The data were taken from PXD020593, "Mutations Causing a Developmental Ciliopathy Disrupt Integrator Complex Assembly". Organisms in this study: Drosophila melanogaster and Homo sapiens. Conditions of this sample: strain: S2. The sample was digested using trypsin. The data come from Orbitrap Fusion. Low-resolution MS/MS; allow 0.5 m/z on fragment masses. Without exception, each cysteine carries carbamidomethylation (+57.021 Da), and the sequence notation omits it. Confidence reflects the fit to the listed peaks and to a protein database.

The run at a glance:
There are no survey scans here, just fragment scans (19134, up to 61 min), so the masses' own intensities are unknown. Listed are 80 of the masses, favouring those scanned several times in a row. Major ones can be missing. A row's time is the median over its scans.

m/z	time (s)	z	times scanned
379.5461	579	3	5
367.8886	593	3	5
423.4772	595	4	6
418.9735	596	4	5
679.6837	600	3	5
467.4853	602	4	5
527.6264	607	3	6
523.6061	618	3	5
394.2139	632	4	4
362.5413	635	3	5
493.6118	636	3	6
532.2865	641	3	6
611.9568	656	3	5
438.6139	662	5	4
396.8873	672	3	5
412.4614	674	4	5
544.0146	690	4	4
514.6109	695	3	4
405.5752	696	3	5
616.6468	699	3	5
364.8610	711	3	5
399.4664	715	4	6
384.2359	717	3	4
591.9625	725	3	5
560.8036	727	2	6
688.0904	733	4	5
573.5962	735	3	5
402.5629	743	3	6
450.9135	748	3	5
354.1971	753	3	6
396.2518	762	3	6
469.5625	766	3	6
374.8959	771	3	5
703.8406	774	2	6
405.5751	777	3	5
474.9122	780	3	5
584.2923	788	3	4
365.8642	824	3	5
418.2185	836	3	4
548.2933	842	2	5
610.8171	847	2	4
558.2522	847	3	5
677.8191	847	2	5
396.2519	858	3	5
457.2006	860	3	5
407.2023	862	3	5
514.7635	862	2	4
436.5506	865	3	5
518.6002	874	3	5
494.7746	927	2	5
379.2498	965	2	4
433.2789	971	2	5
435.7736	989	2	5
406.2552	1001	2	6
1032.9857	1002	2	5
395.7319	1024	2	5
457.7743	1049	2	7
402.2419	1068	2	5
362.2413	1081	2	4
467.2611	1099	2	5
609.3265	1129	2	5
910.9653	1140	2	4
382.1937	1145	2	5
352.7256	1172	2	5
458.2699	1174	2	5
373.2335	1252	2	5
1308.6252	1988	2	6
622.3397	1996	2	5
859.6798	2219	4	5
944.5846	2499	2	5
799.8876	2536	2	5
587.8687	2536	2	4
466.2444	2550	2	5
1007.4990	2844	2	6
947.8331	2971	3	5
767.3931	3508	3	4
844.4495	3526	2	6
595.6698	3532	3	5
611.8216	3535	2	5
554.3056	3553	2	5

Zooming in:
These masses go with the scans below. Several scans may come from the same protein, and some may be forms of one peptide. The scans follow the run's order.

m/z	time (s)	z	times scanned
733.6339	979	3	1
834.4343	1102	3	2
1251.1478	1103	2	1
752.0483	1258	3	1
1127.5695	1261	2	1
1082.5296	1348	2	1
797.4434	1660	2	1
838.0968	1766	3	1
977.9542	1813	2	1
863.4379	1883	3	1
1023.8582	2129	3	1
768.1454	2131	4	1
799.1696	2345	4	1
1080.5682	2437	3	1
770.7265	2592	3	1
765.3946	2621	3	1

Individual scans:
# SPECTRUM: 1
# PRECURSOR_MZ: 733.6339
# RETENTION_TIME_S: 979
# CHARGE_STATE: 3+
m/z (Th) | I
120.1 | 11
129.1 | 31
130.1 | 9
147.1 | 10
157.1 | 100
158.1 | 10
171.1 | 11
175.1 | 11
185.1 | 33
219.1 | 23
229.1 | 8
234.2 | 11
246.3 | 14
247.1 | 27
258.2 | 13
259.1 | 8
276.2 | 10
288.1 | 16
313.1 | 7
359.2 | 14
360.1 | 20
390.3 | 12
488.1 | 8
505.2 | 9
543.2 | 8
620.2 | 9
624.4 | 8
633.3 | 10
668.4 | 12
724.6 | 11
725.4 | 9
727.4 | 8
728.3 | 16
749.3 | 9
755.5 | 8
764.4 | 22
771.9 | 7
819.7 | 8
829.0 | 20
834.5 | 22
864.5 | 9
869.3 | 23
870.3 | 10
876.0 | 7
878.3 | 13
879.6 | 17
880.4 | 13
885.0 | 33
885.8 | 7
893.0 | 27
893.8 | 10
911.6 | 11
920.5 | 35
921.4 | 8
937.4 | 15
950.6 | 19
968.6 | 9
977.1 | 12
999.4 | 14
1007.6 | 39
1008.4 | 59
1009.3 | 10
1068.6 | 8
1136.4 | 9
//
Peptide: AIDDGAEFDEEEEEDDSKR [secure, 99%]
Protein: ATP-dependent helicase brm (brm, P25439)
Ion assignments: 120.1 -> imm F; 157.1 -> a2 or y1-H2O; 175.1 -> y1; 185.1 -> b2; 390.3 -> y3; 505.2 -> y4; 543.2 -> b6; 620.2 -> y5; 624.4 -> y10-H2O 2+; 633.3 -> y10 2+; 749.3 -> y6; 764.4 -> y12 2+; 819.7 -> y13-H2O 2+; 829.0 -> y13 2+; 864.5 -> y14 2+; 878.3 -> y7; 893.0 -> y15 2+; 950.6 -> y16 2+; 1008.4 -> y17 2+; 1136.4 -> y9

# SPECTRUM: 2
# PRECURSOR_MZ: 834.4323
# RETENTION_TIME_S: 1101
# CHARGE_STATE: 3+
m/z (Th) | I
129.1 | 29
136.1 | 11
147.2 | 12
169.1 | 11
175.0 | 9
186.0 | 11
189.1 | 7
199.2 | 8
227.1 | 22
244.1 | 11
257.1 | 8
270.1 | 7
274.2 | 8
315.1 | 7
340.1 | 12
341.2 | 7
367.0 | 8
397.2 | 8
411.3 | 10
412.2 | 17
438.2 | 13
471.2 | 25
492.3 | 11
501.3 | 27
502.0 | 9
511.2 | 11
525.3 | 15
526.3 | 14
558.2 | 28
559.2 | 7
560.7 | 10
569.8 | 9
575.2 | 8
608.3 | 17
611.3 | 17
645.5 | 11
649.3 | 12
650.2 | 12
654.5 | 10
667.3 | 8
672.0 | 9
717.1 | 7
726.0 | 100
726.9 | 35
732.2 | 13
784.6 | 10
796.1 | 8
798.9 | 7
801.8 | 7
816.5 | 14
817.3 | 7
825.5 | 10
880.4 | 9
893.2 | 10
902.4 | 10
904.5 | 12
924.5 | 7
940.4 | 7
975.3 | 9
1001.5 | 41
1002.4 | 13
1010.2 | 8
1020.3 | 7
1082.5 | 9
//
Peptide: LLLAQQQQQSTSSSPATSSSPVQK [secure, 99%]
Protein: Nucleosome-remodeling factor subunit NURF301 (E(bx), Q9W0T1)
Ion assignments: 129.1 -> y1-H2O; 147.2 -> y1; 199.2 -> a2; 227.1 -> b2; 257.1 -> y2-H2O; 340.1 -> b3; 367.0 -> y7 2+; 411.3 -> b4; 471.2 -> y4; 501.3 -> y10 2+; 558.2 -> y5; 559.2 -> y5 13C; 645.5 -> y6; 649.3 -> b6-H2O; 667.3 -> b6; 726.0 -> y15 2+; 732.2 -> y7; 816.5 -> y8-NH3; 817.3 -> y8-NH3 13C; 904.5 -> y9; 1001.5 -> y10; 1002.4 -> y10 13C

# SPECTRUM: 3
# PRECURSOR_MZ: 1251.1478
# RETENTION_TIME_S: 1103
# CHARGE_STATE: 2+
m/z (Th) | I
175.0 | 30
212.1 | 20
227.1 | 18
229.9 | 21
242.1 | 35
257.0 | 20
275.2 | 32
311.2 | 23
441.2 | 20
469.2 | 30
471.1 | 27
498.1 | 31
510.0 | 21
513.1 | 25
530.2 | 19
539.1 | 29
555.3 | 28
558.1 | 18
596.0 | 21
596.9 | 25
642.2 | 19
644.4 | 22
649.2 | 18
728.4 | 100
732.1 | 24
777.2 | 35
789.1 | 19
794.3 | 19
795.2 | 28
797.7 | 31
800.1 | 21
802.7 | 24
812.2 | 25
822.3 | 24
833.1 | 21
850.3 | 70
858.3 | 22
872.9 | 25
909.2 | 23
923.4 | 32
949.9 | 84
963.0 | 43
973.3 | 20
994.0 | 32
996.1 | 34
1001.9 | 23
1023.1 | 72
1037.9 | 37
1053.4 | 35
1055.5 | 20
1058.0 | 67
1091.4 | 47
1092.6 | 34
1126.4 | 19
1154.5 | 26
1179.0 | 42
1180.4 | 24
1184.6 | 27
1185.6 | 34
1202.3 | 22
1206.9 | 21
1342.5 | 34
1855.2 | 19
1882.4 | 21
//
The same neutral mass as scan 2, at another charge and at about the same time. Recurring here: scan 2's b2, y4, y5 and y7.
Peptide: LLLAQQQQQSTSSSPATSSSPVQK [probable, 90%]
Protein: Nucleosome-remodeling factor subunit NURF301 (E(bx), Q9W0T1)
Ion assignments: 227.1 -> b2; 257.0 -> y2-H2O; 275.2 -> y2; 471.1 -> y4; 539.1 -> b5; 558.1 -> y5; 649.2 -> b6-H2O; 732.1 -> y7; 777.2 -> b7-H2O; 795.2 -> b7; 833.1 -> y8; 923.4 -> b8

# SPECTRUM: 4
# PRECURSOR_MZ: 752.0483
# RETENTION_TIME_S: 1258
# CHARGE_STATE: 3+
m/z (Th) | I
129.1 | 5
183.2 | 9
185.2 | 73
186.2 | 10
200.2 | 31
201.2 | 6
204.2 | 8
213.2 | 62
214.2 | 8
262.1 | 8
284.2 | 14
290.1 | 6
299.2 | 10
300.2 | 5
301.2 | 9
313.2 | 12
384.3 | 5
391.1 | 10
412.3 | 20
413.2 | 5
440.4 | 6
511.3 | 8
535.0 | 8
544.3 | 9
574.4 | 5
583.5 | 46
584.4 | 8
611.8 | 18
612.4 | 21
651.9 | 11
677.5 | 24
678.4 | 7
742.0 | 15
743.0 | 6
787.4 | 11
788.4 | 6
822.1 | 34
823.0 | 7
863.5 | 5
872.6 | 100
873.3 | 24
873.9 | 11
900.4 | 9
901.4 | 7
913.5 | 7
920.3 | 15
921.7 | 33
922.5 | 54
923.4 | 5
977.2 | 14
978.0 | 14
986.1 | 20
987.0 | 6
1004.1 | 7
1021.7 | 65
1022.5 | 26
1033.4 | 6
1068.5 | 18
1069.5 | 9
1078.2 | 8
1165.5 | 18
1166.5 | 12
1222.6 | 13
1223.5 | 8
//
Peptide: VLAQVTCEMGPPALSRPNEGK [secure, 99%]
Protein: Exosome complex component RRP45 (Rrp45, Q8T4A9)
Ion assignments: 129.1 -> y1-H2O; 185.2 -> a2; 204.2 -> y2; 213.2 -> b2; 284.2 -> b3; 384.3 -> a4; 412.3 -> b4; 413.2 -> b4 13C; 511.3 -> b5; 535.0 -> y10 2+; 544.3 -> y5; 574.4 -> y11-H2O 2+; 583.5 -> y11 2+; 611.8 -> y12 2+; 612.4 -> b6; 677.5 -> y13 2+; 742.0 -> y14 2+; 787.4 -> y7; 788.4 -> y7 13C; 822.1 -> y15 2+; 863.5 -> y16-H2O 2+; 872.6 -> y16 2+; 900.4 -> y8; 921.7 -> y17 2+; 977.2 -> y18-H2O 2+; 986.1 -> y18 2+; 1021.7 -> y19 2+; 1068.5 -> y10; 1069.5 -> y10 13C; 1078.2 -> y20 2+; 1165.5 -> y11; 1166.5 -> y11 13C; 1222.6 -> y12; 1223.5 -> y12 13C

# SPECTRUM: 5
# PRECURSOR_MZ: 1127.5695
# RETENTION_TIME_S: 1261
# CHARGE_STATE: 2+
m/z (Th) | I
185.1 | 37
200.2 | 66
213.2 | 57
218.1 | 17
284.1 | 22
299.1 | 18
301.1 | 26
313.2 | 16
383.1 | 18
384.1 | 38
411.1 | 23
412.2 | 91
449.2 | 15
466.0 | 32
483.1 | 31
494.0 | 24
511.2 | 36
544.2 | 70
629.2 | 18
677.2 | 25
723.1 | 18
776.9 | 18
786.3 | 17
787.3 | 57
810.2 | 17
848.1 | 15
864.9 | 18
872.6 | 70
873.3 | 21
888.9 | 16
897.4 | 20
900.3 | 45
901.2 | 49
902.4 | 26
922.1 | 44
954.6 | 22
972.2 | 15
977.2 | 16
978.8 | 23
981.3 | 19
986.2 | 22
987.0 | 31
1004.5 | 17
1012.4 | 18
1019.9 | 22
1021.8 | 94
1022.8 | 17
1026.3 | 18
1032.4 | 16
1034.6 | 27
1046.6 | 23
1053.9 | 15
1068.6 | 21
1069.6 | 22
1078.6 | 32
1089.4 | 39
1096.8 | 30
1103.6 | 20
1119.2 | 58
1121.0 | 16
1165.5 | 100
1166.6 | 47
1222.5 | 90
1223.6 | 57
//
Same neutral mass as scan 4, in a different charge state and at about the same time. Shared peaks include that scan's y5, y7, y8, y11, y12, y13 2+, y16 2+ and y17 2+.
Peptide: VLAQVTCEMGPPALSRPNEGK [secure, 99%]
Protein: Exosome complex component RRP45 (Rrp45, Q8T4A9)
Ion assignments: 185.1 -> a2; 213.2 -> b2; 284.1 -> b3; 384.1 -> a4; 412.2 -> b4; 511.2 -> b5; 544.2 -> y5; 677.2 -> y13 2+; 787.3 -> y7; 872.6 -> y16 2+; 900.3 -> y8; 901.2 -> b8; 902.4 -> b8 13C; 922.1 -> y17 2+; 1004.5 -> a9; 1032.4 -> b9; 1089.4 -> b10; 1165.5 -> y11; 1166.6 -> y11 13C; 1222.5 -> y12; 1223.6 -> y12 13C

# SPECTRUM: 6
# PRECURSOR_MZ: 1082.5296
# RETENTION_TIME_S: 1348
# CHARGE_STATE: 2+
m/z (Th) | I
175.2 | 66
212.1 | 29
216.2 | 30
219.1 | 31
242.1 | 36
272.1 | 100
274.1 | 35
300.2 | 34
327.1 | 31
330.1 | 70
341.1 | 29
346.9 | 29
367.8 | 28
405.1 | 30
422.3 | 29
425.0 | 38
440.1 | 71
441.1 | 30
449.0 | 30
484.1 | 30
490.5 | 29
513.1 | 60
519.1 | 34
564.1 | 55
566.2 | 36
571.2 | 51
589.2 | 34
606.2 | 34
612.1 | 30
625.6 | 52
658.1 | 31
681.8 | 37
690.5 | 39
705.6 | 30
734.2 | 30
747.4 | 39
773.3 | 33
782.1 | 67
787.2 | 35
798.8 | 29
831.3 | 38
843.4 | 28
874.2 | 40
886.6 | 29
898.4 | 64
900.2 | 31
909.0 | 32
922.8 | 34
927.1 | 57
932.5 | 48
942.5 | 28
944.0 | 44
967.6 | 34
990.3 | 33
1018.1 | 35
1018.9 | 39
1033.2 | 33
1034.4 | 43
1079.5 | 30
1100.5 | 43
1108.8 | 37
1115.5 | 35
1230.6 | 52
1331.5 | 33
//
Peptide: LQSNQYVTATDSEVDQIPR [secure, 99%]
Protein: FI09332p (CG7671-RA, B5RJQ1)
Ion assignments: 175.2 -> y1; 242.1 -> b2; 272.1 -> y2; 571.2 -> b5; 1230.6 -> y11; 1331.5 -> y12

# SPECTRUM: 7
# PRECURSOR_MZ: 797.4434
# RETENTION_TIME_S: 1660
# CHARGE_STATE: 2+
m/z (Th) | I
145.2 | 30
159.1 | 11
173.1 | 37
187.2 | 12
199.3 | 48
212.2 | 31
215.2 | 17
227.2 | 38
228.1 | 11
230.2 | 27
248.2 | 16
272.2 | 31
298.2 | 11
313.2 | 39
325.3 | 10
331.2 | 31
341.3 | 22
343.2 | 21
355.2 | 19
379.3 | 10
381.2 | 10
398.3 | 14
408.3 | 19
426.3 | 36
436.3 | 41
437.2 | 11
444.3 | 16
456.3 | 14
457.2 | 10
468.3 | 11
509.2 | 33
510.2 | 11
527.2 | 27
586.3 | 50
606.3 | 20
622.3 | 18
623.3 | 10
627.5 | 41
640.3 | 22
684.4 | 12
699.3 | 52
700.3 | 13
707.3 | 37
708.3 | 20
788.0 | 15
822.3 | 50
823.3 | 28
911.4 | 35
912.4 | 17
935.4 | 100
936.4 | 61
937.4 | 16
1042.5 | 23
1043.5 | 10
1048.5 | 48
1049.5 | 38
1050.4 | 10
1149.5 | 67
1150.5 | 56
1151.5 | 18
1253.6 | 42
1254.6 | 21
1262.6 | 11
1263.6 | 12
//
Peptide: LINPNMLVLGQEPR [secure, 99%]
Protein: 26S proteasome non-ATPase regulatory subunit 14 (Rpn11, Q9V3H2)
Ion assignments: 199.3 -> a2; 227.2 -> b2; 272.2 -> y2; 313.2 -> a3; 341.3 -> b3; 456.3 -> y8 2+; 586.3 -> y5; 627.5 -> y11 2+; 684.4 -> y12 2+; 699.3 -> y6; 700.3 -> y6 13C; 911.4 -> y8; 912.4 -> y8 13C; 1042.5 -> y9; 1043.5 -> y9 13C; 1253.6 -> y11; 1254.6 -> y11 13C

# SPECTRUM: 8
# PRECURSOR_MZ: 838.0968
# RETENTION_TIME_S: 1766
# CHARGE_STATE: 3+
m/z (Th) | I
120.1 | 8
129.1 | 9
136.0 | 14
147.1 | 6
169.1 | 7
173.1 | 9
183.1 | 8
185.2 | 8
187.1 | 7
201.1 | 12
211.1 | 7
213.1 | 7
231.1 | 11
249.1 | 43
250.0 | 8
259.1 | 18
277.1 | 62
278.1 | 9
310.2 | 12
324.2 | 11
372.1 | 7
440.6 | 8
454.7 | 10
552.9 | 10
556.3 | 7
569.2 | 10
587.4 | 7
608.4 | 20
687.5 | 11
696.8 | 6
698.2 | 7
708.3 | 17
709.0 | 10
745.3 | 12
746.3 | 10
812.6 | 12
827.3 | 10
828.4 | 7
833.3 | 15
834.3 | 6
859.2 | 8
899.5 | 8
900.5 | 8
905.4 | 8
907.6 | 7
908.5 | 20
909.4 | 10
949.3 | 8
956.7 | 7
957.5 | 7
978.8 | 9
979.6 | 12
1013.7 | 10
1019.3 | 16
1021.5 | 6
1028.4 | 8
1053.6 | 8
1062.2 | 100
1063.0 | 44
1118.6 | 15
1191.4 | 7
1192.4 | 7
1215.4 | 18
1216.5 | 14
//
Peptide: EFIPLLFHHYPVSVTYCVYK [secure, 99%]
Protein: Exosome complex component RRP45 (Rrp45, Q8T4A9)
Ion assignments: 120.1 -> imm F; 129.1 -> y1-H2O; 136.0 -> imm Y; 147.1 -> y1; 249.1 -> a2; 259.1 -> b2-H2O; 277.1 -> b2; 310.2 -> y2; 372.1 -> b3-H2O; 569.2 -> y4; 608.4 -> y10 2+; 708.3 -> y17 3+; 827.3 -> y13 2+; 833.3 -> y6; 834.3 -> y6 13C; 900.5 -> y14 2+; 979.6 -> b8-H2O; 1013.7 -> y16 2+; 1019.3 -> y8; 1062.2 -> y17 2+; 1118.6 -> y9 or y18 2+; 1192.4 -> y19 2+; 1215.4 -> y10; 1216.5 -> y10 13C

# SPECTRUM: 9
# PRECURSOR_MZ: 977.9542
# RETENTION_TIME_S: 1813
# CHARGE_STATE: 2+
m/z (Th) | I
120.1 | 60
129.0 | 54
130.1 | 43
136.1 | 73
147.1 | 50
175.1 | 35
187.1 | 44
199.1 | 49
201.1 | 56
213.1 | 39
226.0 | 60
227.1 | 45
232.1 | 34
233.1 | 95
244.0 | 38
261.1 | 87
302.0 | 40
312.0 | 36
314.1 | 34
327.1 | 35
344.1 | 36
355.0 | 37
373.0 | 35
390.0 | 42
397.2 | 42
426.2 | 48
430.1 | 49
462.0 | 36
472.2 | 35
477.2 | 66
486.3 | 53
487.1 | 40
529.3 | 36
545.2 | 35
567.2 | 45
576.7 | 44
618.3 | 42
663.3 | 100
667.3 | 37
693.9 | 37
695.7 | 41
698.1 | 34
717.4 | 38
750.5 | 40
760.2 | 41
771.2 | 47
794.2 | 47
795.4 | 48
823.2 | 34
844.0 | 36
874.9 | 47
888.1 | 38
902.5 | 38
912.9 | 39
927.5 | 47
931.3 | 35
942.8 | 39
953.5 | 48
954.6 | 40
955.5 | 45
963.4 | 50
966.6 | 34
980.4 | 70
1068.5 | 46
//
Peptide: LFTAAEGGEVWMWSENK [probable, 90%]
Protein: FI09332p (CG7671-RA, B5RJQ1)
Ion assignments: 120.1 -> imm F; 129.0 -> y1-H2O; 147.1 -> y1; 233.1 -> a2; 261.1 -> y2 or b2; 390.0 -> y3; 477.2 -> y4; 486.3 -> b5-H2O; 663.3 -> y5; 794.2 -> y6; 980.4 -> y7

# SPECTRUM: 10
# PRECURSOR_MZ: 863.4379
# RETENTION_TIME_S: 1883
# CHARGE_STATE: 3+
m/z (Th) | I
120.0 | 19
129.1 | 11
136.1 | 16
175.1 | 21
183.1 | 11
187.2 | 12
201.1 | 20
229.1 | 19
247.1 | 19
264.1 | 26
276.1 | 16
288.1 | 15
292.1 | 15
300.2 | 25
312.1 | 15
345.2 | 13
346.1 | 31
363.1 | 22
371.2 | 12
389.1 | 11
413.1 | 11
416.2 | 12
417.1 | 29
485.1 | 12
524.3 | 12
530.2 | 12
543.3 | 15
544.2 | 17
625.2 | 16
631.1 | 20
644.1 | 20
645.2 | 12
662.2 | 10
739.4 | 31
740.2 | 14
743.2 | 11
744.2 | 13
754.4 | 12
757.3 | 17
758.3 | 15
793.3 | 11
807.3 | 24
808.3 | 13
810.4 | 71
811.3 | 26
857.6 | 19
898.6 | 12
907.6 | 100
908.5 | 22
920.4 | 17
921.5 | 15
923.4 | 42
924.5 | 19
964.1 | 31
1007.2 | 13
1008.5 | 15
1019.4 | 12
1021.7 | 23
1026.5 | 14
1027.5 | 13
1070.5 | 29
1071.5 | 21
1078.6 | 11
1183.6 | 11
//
Peptide: QYAALDLPDSSEDLFIANTHVLR [secure, 99%]
Protein: Nucleosome-remodeling factor subunit NURF301 (E(bx), Q9W0T1)
Ion assignments: 120.0 -> imm F; 136.1 -> imm Y; 175.1 -> y1; 264.1 -> a2; 288.1 -> y2; 292.1 -> b2; 346.1 -> b3-NH3; 363.1 -> b3; 417.1 -> b4-NH3; 524.3 -> y4; 530.2 -> b5-NH3; 625.2 -> y5; 662.2 -> b6; 739.4 -> y6; 740.2 -> y6 13C; 757.3 -> b7-H2O; 793.3 -> y7-NH3; 810.4 -> y7; 811.3 -> y7 13C; 857.6 -> prec-H2O 3+; 907.6 -> y16 2+; 923.4 -> y8; 924.5 -> y8 13C; 964.1 -> y17 2+; 1021.7 -> y18 2+; 1070.5 -> y9; 1071.5 -> y9 13C; 1183.6 -> y10

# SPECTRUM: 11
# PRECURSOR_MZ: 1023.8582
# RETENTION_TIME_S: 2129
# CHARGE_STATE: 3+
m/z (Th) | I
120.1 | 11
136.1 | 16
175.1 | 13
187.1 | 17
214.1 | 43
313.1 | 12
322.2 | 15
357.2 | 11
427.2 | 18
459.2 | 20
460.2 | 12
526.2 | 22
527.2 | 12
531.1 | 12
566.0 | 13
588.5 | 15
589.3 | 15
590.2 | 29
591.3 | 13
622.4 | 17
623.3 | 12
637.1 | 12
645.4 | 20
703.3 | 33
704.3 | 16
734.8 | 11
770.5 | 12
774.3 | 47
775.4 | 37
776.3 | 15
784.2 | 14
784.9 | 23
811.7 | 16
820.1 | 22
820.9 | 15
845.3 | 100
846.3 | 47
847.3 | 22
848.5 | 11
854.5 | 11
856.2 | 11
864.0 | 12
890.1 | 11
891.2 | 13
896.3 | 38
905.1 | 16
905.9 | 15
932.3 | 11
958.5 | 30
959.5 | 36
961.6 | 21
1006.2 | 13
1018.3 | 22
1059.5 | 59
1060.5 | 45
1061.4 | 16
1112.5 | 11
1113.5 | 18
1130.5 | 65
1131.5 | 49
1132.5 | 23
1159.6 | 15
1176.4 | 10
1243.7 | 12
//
Peptide: VNVNVLNHDGNLYDASTIATLAALMHFR [secure, 99%]
Protein: Exosome complex component RRP45 (Rrp45, Q8T4A9)
Ion assignments: 120.1 -> imm F; 136.1 -> imm Y; 175.1 -> y1; 214.1 -> b2 or b4 2+; 313.1 -> b3; 322.2 -> y2; 427.2 -> b4; 459.2 -> y3; 526.2 -> b5; 590.2 -> y4; 591.3 -> y4 13C; 645.4 -> b12 2+; 703.3 -> y5; 704.3 -> y5 13C; 774.3 -> y6; 784.2 -> b14 2+; 820.1 -> b15 2+; 845.3 -> y7; 846.3 -> y7 13C; 854.5 -> b16-H2O 2+; 958.5 -> y8; 961.6 -> b18-H2O 2+; 1006.2 -> b19 2+; 1059.5 -> y9; 1060.5 -> y9 13C; 1112.5 -> y10-H2O; 1113.5 -> y10-NH3 or b21 2+; 1130.5 -> y10; 1131.5 -> y10 13C; 1176.4 -> b11; 1243.7 -> y11

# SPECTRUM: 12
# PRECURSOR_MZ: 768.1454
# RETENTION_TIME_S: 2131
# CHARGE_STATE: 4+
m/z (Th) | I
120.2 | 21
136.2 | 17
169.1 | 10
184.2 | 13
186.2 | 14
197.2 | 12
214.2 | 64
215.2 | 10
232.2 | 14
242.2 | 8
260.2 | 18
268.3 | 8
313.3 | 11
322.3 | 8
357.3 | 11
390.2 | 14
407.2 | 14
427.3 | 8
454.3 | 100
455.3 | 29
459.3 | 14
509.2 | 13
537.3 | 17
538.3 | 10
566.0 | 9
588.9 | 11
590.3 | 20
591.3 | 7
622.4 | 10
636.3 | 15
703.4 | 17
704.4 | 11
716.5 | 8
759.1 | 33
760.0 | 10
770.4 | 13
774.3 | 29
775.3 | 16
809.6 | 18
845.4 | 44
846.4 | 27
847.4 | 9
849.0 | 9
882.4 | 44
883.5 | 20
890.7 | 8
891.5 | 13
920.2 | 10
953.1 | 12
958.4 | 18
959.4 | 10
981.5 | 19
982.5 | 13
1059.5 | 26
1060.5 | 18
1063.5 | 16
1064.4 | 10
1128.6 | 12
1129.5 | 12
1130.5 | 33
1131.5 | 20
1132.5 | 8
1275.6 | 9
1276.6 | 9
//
The same neutral mass as scan 11, in a different charge state and at about the same time. Recurring here: that scan's y3, y4, y5, y6, y7, y8, y9 and y10.
Peptide: VNVNVLNHDGNLYDASTIATLAALMHFR [secure, 99%]
Protein: Exosome complex component RRP45 (Rrp45, Q8T4A9)
Ion assignments: 120.2 -> imm F; 136.2 -> imm Y; 214.2 -> b2 or b4 2+; 313.3 -> b3; 322.3 -> y2; 427.3 -> b4; 459.3 -> y3; 509.2 -> b5-NH3; 566.0 -> y10 2+; 588.9 -> b11 2+; 590.3 -> y4; 591.3 -> y4 13C; 703.4 -> y5; 716.5 -> y13 2+; 774.3 -> y6; 775.3 -> y6 13C; 809.6 -> y15 2+; 845.4 -> y7; 846.4 -> y7 13C; 849.0 -> y23 3+; 890.7 -> y16 2+; 958.4 -> y8; 959.4 -> y8 13C; 1059.5 -> y9; 1060.5 -> y9 13C; 1130.5 -> y10; 1131.5 -> y10 13C

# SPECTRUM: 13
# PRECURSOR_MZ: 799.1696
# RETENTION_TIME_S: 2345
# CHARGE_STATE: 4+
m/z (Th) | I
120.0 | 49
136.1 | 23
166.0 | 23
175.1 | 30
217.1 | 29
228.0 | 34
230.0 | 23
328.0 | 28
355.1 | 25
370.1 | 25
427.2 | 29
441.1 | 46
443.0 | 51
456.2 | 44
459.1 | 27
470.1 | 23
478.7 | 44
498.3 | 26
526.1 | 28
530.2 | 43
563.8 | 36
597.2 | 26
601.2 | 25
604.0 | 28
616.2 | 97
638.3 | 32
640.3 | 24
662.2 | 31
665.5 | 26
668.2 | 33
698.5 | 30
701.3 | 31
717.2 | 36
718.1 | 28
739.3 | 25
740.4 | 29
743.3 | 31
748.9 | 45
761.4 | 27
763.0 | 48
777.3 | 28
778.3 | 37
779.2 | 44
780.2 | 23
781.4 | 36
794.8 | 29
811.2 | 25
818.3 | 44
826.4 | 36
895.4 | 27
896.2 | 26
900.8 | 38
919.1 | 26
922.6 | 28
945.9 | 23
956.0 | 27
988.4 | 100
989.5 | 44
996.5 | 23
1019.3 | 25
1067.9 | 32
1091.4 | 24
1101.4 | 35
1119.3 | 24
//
Peptide: SSAAAAAAAAAAAVAAAGGNVNAAAVALGLTTPTGGER [probable, 90%]
Protein: Sex determination protein fruitless (fru, Q8IN81)
Ion assignments: 175.1 -> y1; 228.0 -> b3-H2O; 230.0 -> b6 2+; 370.1 -> b5-H2O; 441.1 -> b6-H2O; 459.1 -> b6; 530.2 -> b7; 601.2 -> b8; 616.2 -> y6; 717.2 -> y7; 743.3 -> b10; 748.9 -> b20 2+; 794.8 -> prec-H2O 4+; 818.3 -> y8; 988.4 -> y10; 989.5 -> y10 13C; 1101.4 -> y11

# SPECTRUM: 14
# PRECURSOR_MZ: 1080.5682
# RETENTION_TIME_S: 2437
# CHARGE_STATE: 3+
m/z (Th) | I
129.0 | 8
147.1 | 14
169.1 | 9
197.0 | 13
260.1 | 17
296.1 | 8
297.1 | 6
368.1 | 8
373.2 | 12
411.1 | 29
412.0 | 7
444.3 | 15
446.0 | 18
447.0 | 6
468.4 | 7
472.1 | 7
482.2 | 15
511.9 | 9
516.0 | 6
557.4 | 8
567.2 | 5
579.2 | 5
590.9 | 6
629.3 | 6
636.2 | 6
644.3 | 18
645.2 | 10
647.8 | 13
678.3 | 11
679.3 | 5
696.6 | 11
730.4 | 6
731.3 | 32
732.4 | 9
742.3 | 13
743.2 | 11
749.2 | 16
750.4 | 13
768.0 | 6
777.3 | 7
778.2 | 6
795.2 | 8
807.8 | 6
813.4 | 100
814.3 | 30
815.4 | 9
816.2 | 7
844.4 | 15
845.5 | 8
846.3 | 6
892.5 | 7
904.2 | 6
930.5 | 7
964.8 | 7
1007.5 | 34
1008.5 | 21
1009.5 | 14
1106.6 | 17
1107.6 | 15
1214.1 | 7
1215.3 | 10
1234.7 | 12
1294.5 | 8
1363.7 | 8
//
Peptide: LGGAM[Oxidation]PQAAPPTDAPVVDTAEQVYISSLALLK [secure, 99%]
Protein: 26S proteasome non-ATPase regulatory subunit 14 (Rpn11, Q9V3H2)
Ion assignments: 129.0 -> y1-H2O; 147.1 -> y1; 260.1 -> y2; 373.2 -> y3; 444.3 -> y4; 446.0 -> b5; 447.0 -> b5 13C; 557.4 -> y5; 644.3 -> y6; 645.2 -> y6 13C; 647.8 -> b14 2+; 731.3 -> y7; 732.4 -> y7 13C; 742.3 -> b8; 813.4 -> b9; 814.3 -> b9 13C; 844.4 -> y8; 845.5 -> y8 13C; 1007.5 -> y9; 1008.5 -> y9 13C; 1106.6 -> y10; 1107.6 -> y10 13C; 1214.1 -> y23 2+; 1234.7 -> y11; 1294.5 -> b14; 1363.7 -> y12

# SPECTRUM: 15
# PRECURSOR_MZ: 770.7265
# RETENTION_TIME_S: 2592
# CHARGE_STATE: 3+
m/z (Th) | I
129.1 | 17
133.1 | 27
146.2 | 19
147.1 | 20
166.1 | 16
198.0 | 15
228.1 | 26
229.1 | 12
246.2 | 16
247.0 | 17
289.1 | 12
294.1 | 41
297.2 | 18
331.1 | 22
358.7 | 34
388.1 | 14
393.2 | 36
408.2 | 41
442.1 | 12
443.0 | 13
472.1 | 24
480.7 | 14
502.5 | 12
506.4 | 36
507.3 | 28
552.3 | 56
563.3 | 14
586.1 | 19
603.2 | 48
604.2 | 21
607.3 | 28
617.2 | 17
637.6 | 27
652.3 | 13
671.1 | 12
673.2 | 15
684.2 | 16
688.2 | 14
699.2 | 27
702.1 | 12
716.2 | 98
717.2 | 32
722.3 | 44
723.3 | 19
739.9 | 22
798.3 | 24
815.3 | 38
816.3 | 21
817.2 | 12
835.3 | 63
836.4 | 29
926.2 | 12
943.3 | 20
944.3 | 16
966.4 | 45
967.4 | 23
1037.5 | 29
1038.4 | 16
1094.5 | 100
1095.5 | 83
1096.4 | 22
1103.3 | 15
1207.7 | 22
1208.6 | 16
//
Peptide: VM[Oxidation]QNNIVQCLGAMLDTIVFK [secure, 99%]
Protein: 26S proteasome non-ATPase regulatory subunit 14 (Rpn11, Q9V3H2)
Ion assignments: 147.1 -> y1; 247.0 -> b2; 294.1 -> y2; 358.7 -> b6 2+; 393.2 -> y3; 408.2 -> b7 2+; 472.1 -> b4-NH3 or b8 2+; 506.4 -> y4; 552.3 -> b9 2+; 603.2 -> b5; 607.3 -> y5; 673.2 -> b12 2+; 684.2 -> y12 2+; 688.2 -> a6; 699.2 -> b6-NH3; 716.2 -> b6; 717.2 -> b6 13C; 722.3 -> y6; 723.3 -> y6 13C; 798.3 -> b7-NH3 or y14 2+; 815.3 -> b7; 816.3 -> b7 13C; 835.3 -> y7; 836.4 -> y7 13C; 943.3 -> b8; 966.4 -> y8; 967.4 -> y8 13C; 1037.5 -> y9; 1038.4 -> y9 13C; 1094.5 -> y10; 1095.5 -> y10 13C; 1103.3 -> b9; 1207.7 -> y11; 1208.6 -> y11 13C

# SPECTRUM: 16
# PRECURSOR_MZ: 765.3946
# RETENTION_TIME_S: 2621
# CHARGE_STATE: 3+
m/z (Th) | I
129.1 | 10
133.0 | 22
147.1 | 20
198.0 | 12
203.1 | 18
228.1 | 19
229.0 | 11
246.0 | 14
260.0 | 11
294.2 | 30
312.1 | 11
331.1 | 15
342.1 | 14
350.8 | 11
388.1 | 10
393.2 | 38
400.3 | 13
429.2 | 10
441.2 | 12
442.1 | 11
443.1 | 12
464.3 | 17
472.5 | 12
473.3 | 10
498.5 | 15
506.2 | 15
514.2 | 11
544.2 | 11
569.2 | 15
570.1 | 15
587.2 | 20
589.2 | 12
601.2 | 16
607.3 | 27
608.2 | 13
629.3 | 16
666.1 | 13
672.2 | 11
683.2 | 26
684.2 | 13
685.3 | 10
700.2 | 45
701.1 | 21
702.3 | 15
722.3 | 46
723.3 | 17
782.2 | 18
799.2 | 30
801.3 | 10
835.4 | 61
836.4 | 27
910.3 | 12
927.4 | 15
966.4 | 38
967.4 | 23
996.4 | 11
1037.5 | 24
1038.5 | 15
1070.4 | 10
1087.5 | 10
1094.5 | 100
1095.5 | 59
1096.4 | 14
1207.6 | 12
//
Against scan 15, the neutral mass is about 16.00 Da lighter. The peaks in common include that scan's y4, y5, y6, y7, y8, y9, y10 and y11. Moved by the same mass: that scan's b5 to 587.2, b6 to 700.2, b7 to 799.2, b8 to 927.4, b9 to 1087.5.
Peptide: VMQNNIVQCLGAMLDTIVFK [secure, 99%]
Protein: 26S proteasome non-ATPase regulatory subunit 14 (Rpn11, Q9V3H2)
Ion assignments: 147.1 -> y1; 203.1 -> a2; 294.2 -> y2; 331.1 -> a3; 393.2 -> y3; 506.2 -> y4; 569.2 -> b5-H2O; 570.1 -> b5-NH3; 587.2 -> b5; 601.2 -> b10 2+; 607.3 -> y5; 608.2 -> y5 13C; 629.3 -> b11 2+; 672.2 -> a6; 683.2 -> b6-NH3; 700.2 -> b6; 701.1 -> b6 13C; 722.3 -> y6; 723.3 -> y6 13C; 799.2 -> b7; 835.4 -> y7; 836.4 -> y7 13C; 910.3 -> b8-NH3; 927.4 -> b8; 966.4 -> y8; 967.4 -> y8 13C; 1037.5 -> y9; 1038.5 -> y9 13C; 1070.4 -> b9-NH3; 1087.5 -> b9; 1094.5 -> y10; 1095.5 -> y10 13C; 1207.6 -> y11

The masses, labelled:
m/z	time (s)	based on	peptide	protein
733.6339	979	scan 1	AIDDGAEFDEEEEEDDSKR	brm
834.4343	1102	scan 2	LLLAQQQQQSTSSSPATSSSPVQK	E(bx)
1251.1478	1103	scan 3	LLLAQQQQQSTSSSPATSSSPVQK	E(bx)
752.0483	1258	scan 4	VLAQVTCEMGPPALSRPNEGK	Rrp45
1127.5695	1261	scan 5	VLAQVTCEMGPPALSRPNEGK	Rrp45
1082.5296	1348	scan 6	LQSNQYVTATDSEVDQIPR	FI09332p (B5RJQ1)
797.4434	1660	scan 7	LINPNMLVLGQEPR	Rpn11
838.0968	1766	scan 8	EFIPLLFHHYPVSVTYCVYK	Rrp45
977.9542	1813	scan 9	LFTAAEGGEVWMWSENK	FI09332p (B5RJQ1)
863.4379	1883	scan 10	QYAALDLPDSSEDLFIANTHVLR	E(bx)
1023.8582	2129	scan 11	VNVNVLNHDGNLYDASTIATLAALMHFR	Rrp45
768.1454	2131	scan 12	VNVNVLNHDGNLYDASTIATLAALMHFR	Rrp45
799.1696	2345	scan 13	SSAAAAAAAAAAAVAAAGGNVNAAAVALGLTTPTGGER	fru
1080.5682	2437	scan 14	LGGAM[Oxidation]PQAAPPTDAPVVDTAEQVYISSLALLK	Rpn11
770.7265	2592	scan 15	VM[Oxidation]QNNIVQCLGAMLDTIVFK	Rpn11
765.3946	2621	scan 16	VMQNNIVQCLGAMLDTIVFK	Rpn11

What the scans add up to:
- Scans 2, 3 and 10: 2 peptides of Nucleosome-remodeling factor subunit NURF301 (E(bx), Q9W0T1). These scans cover residues 171-193 and 1703-1726 of its 2669 residues.
- Scans 4, 5, 8, 11 and 12: 3 peptides of Exosome complex component RRP45 (Rrp45, Q8T4A9). These scans cover residues 61-81, 140-167 and 187-206 of its 412 residues.
- Scans 6 and 9: 2 peptides of FI09332p (CG7671-RA, B5RJQ1). These scans cover residues 69-87 and 300-316 of its 379 residues.
- Scans 7, 14, 15 and 16: 3 peptides of 26S proteasome non-ATPase regulatory subunit 14 (Rpn11, Q9V3H2). These scans cover residues 7-38, 160-173 and 289-308 of its 308 residues.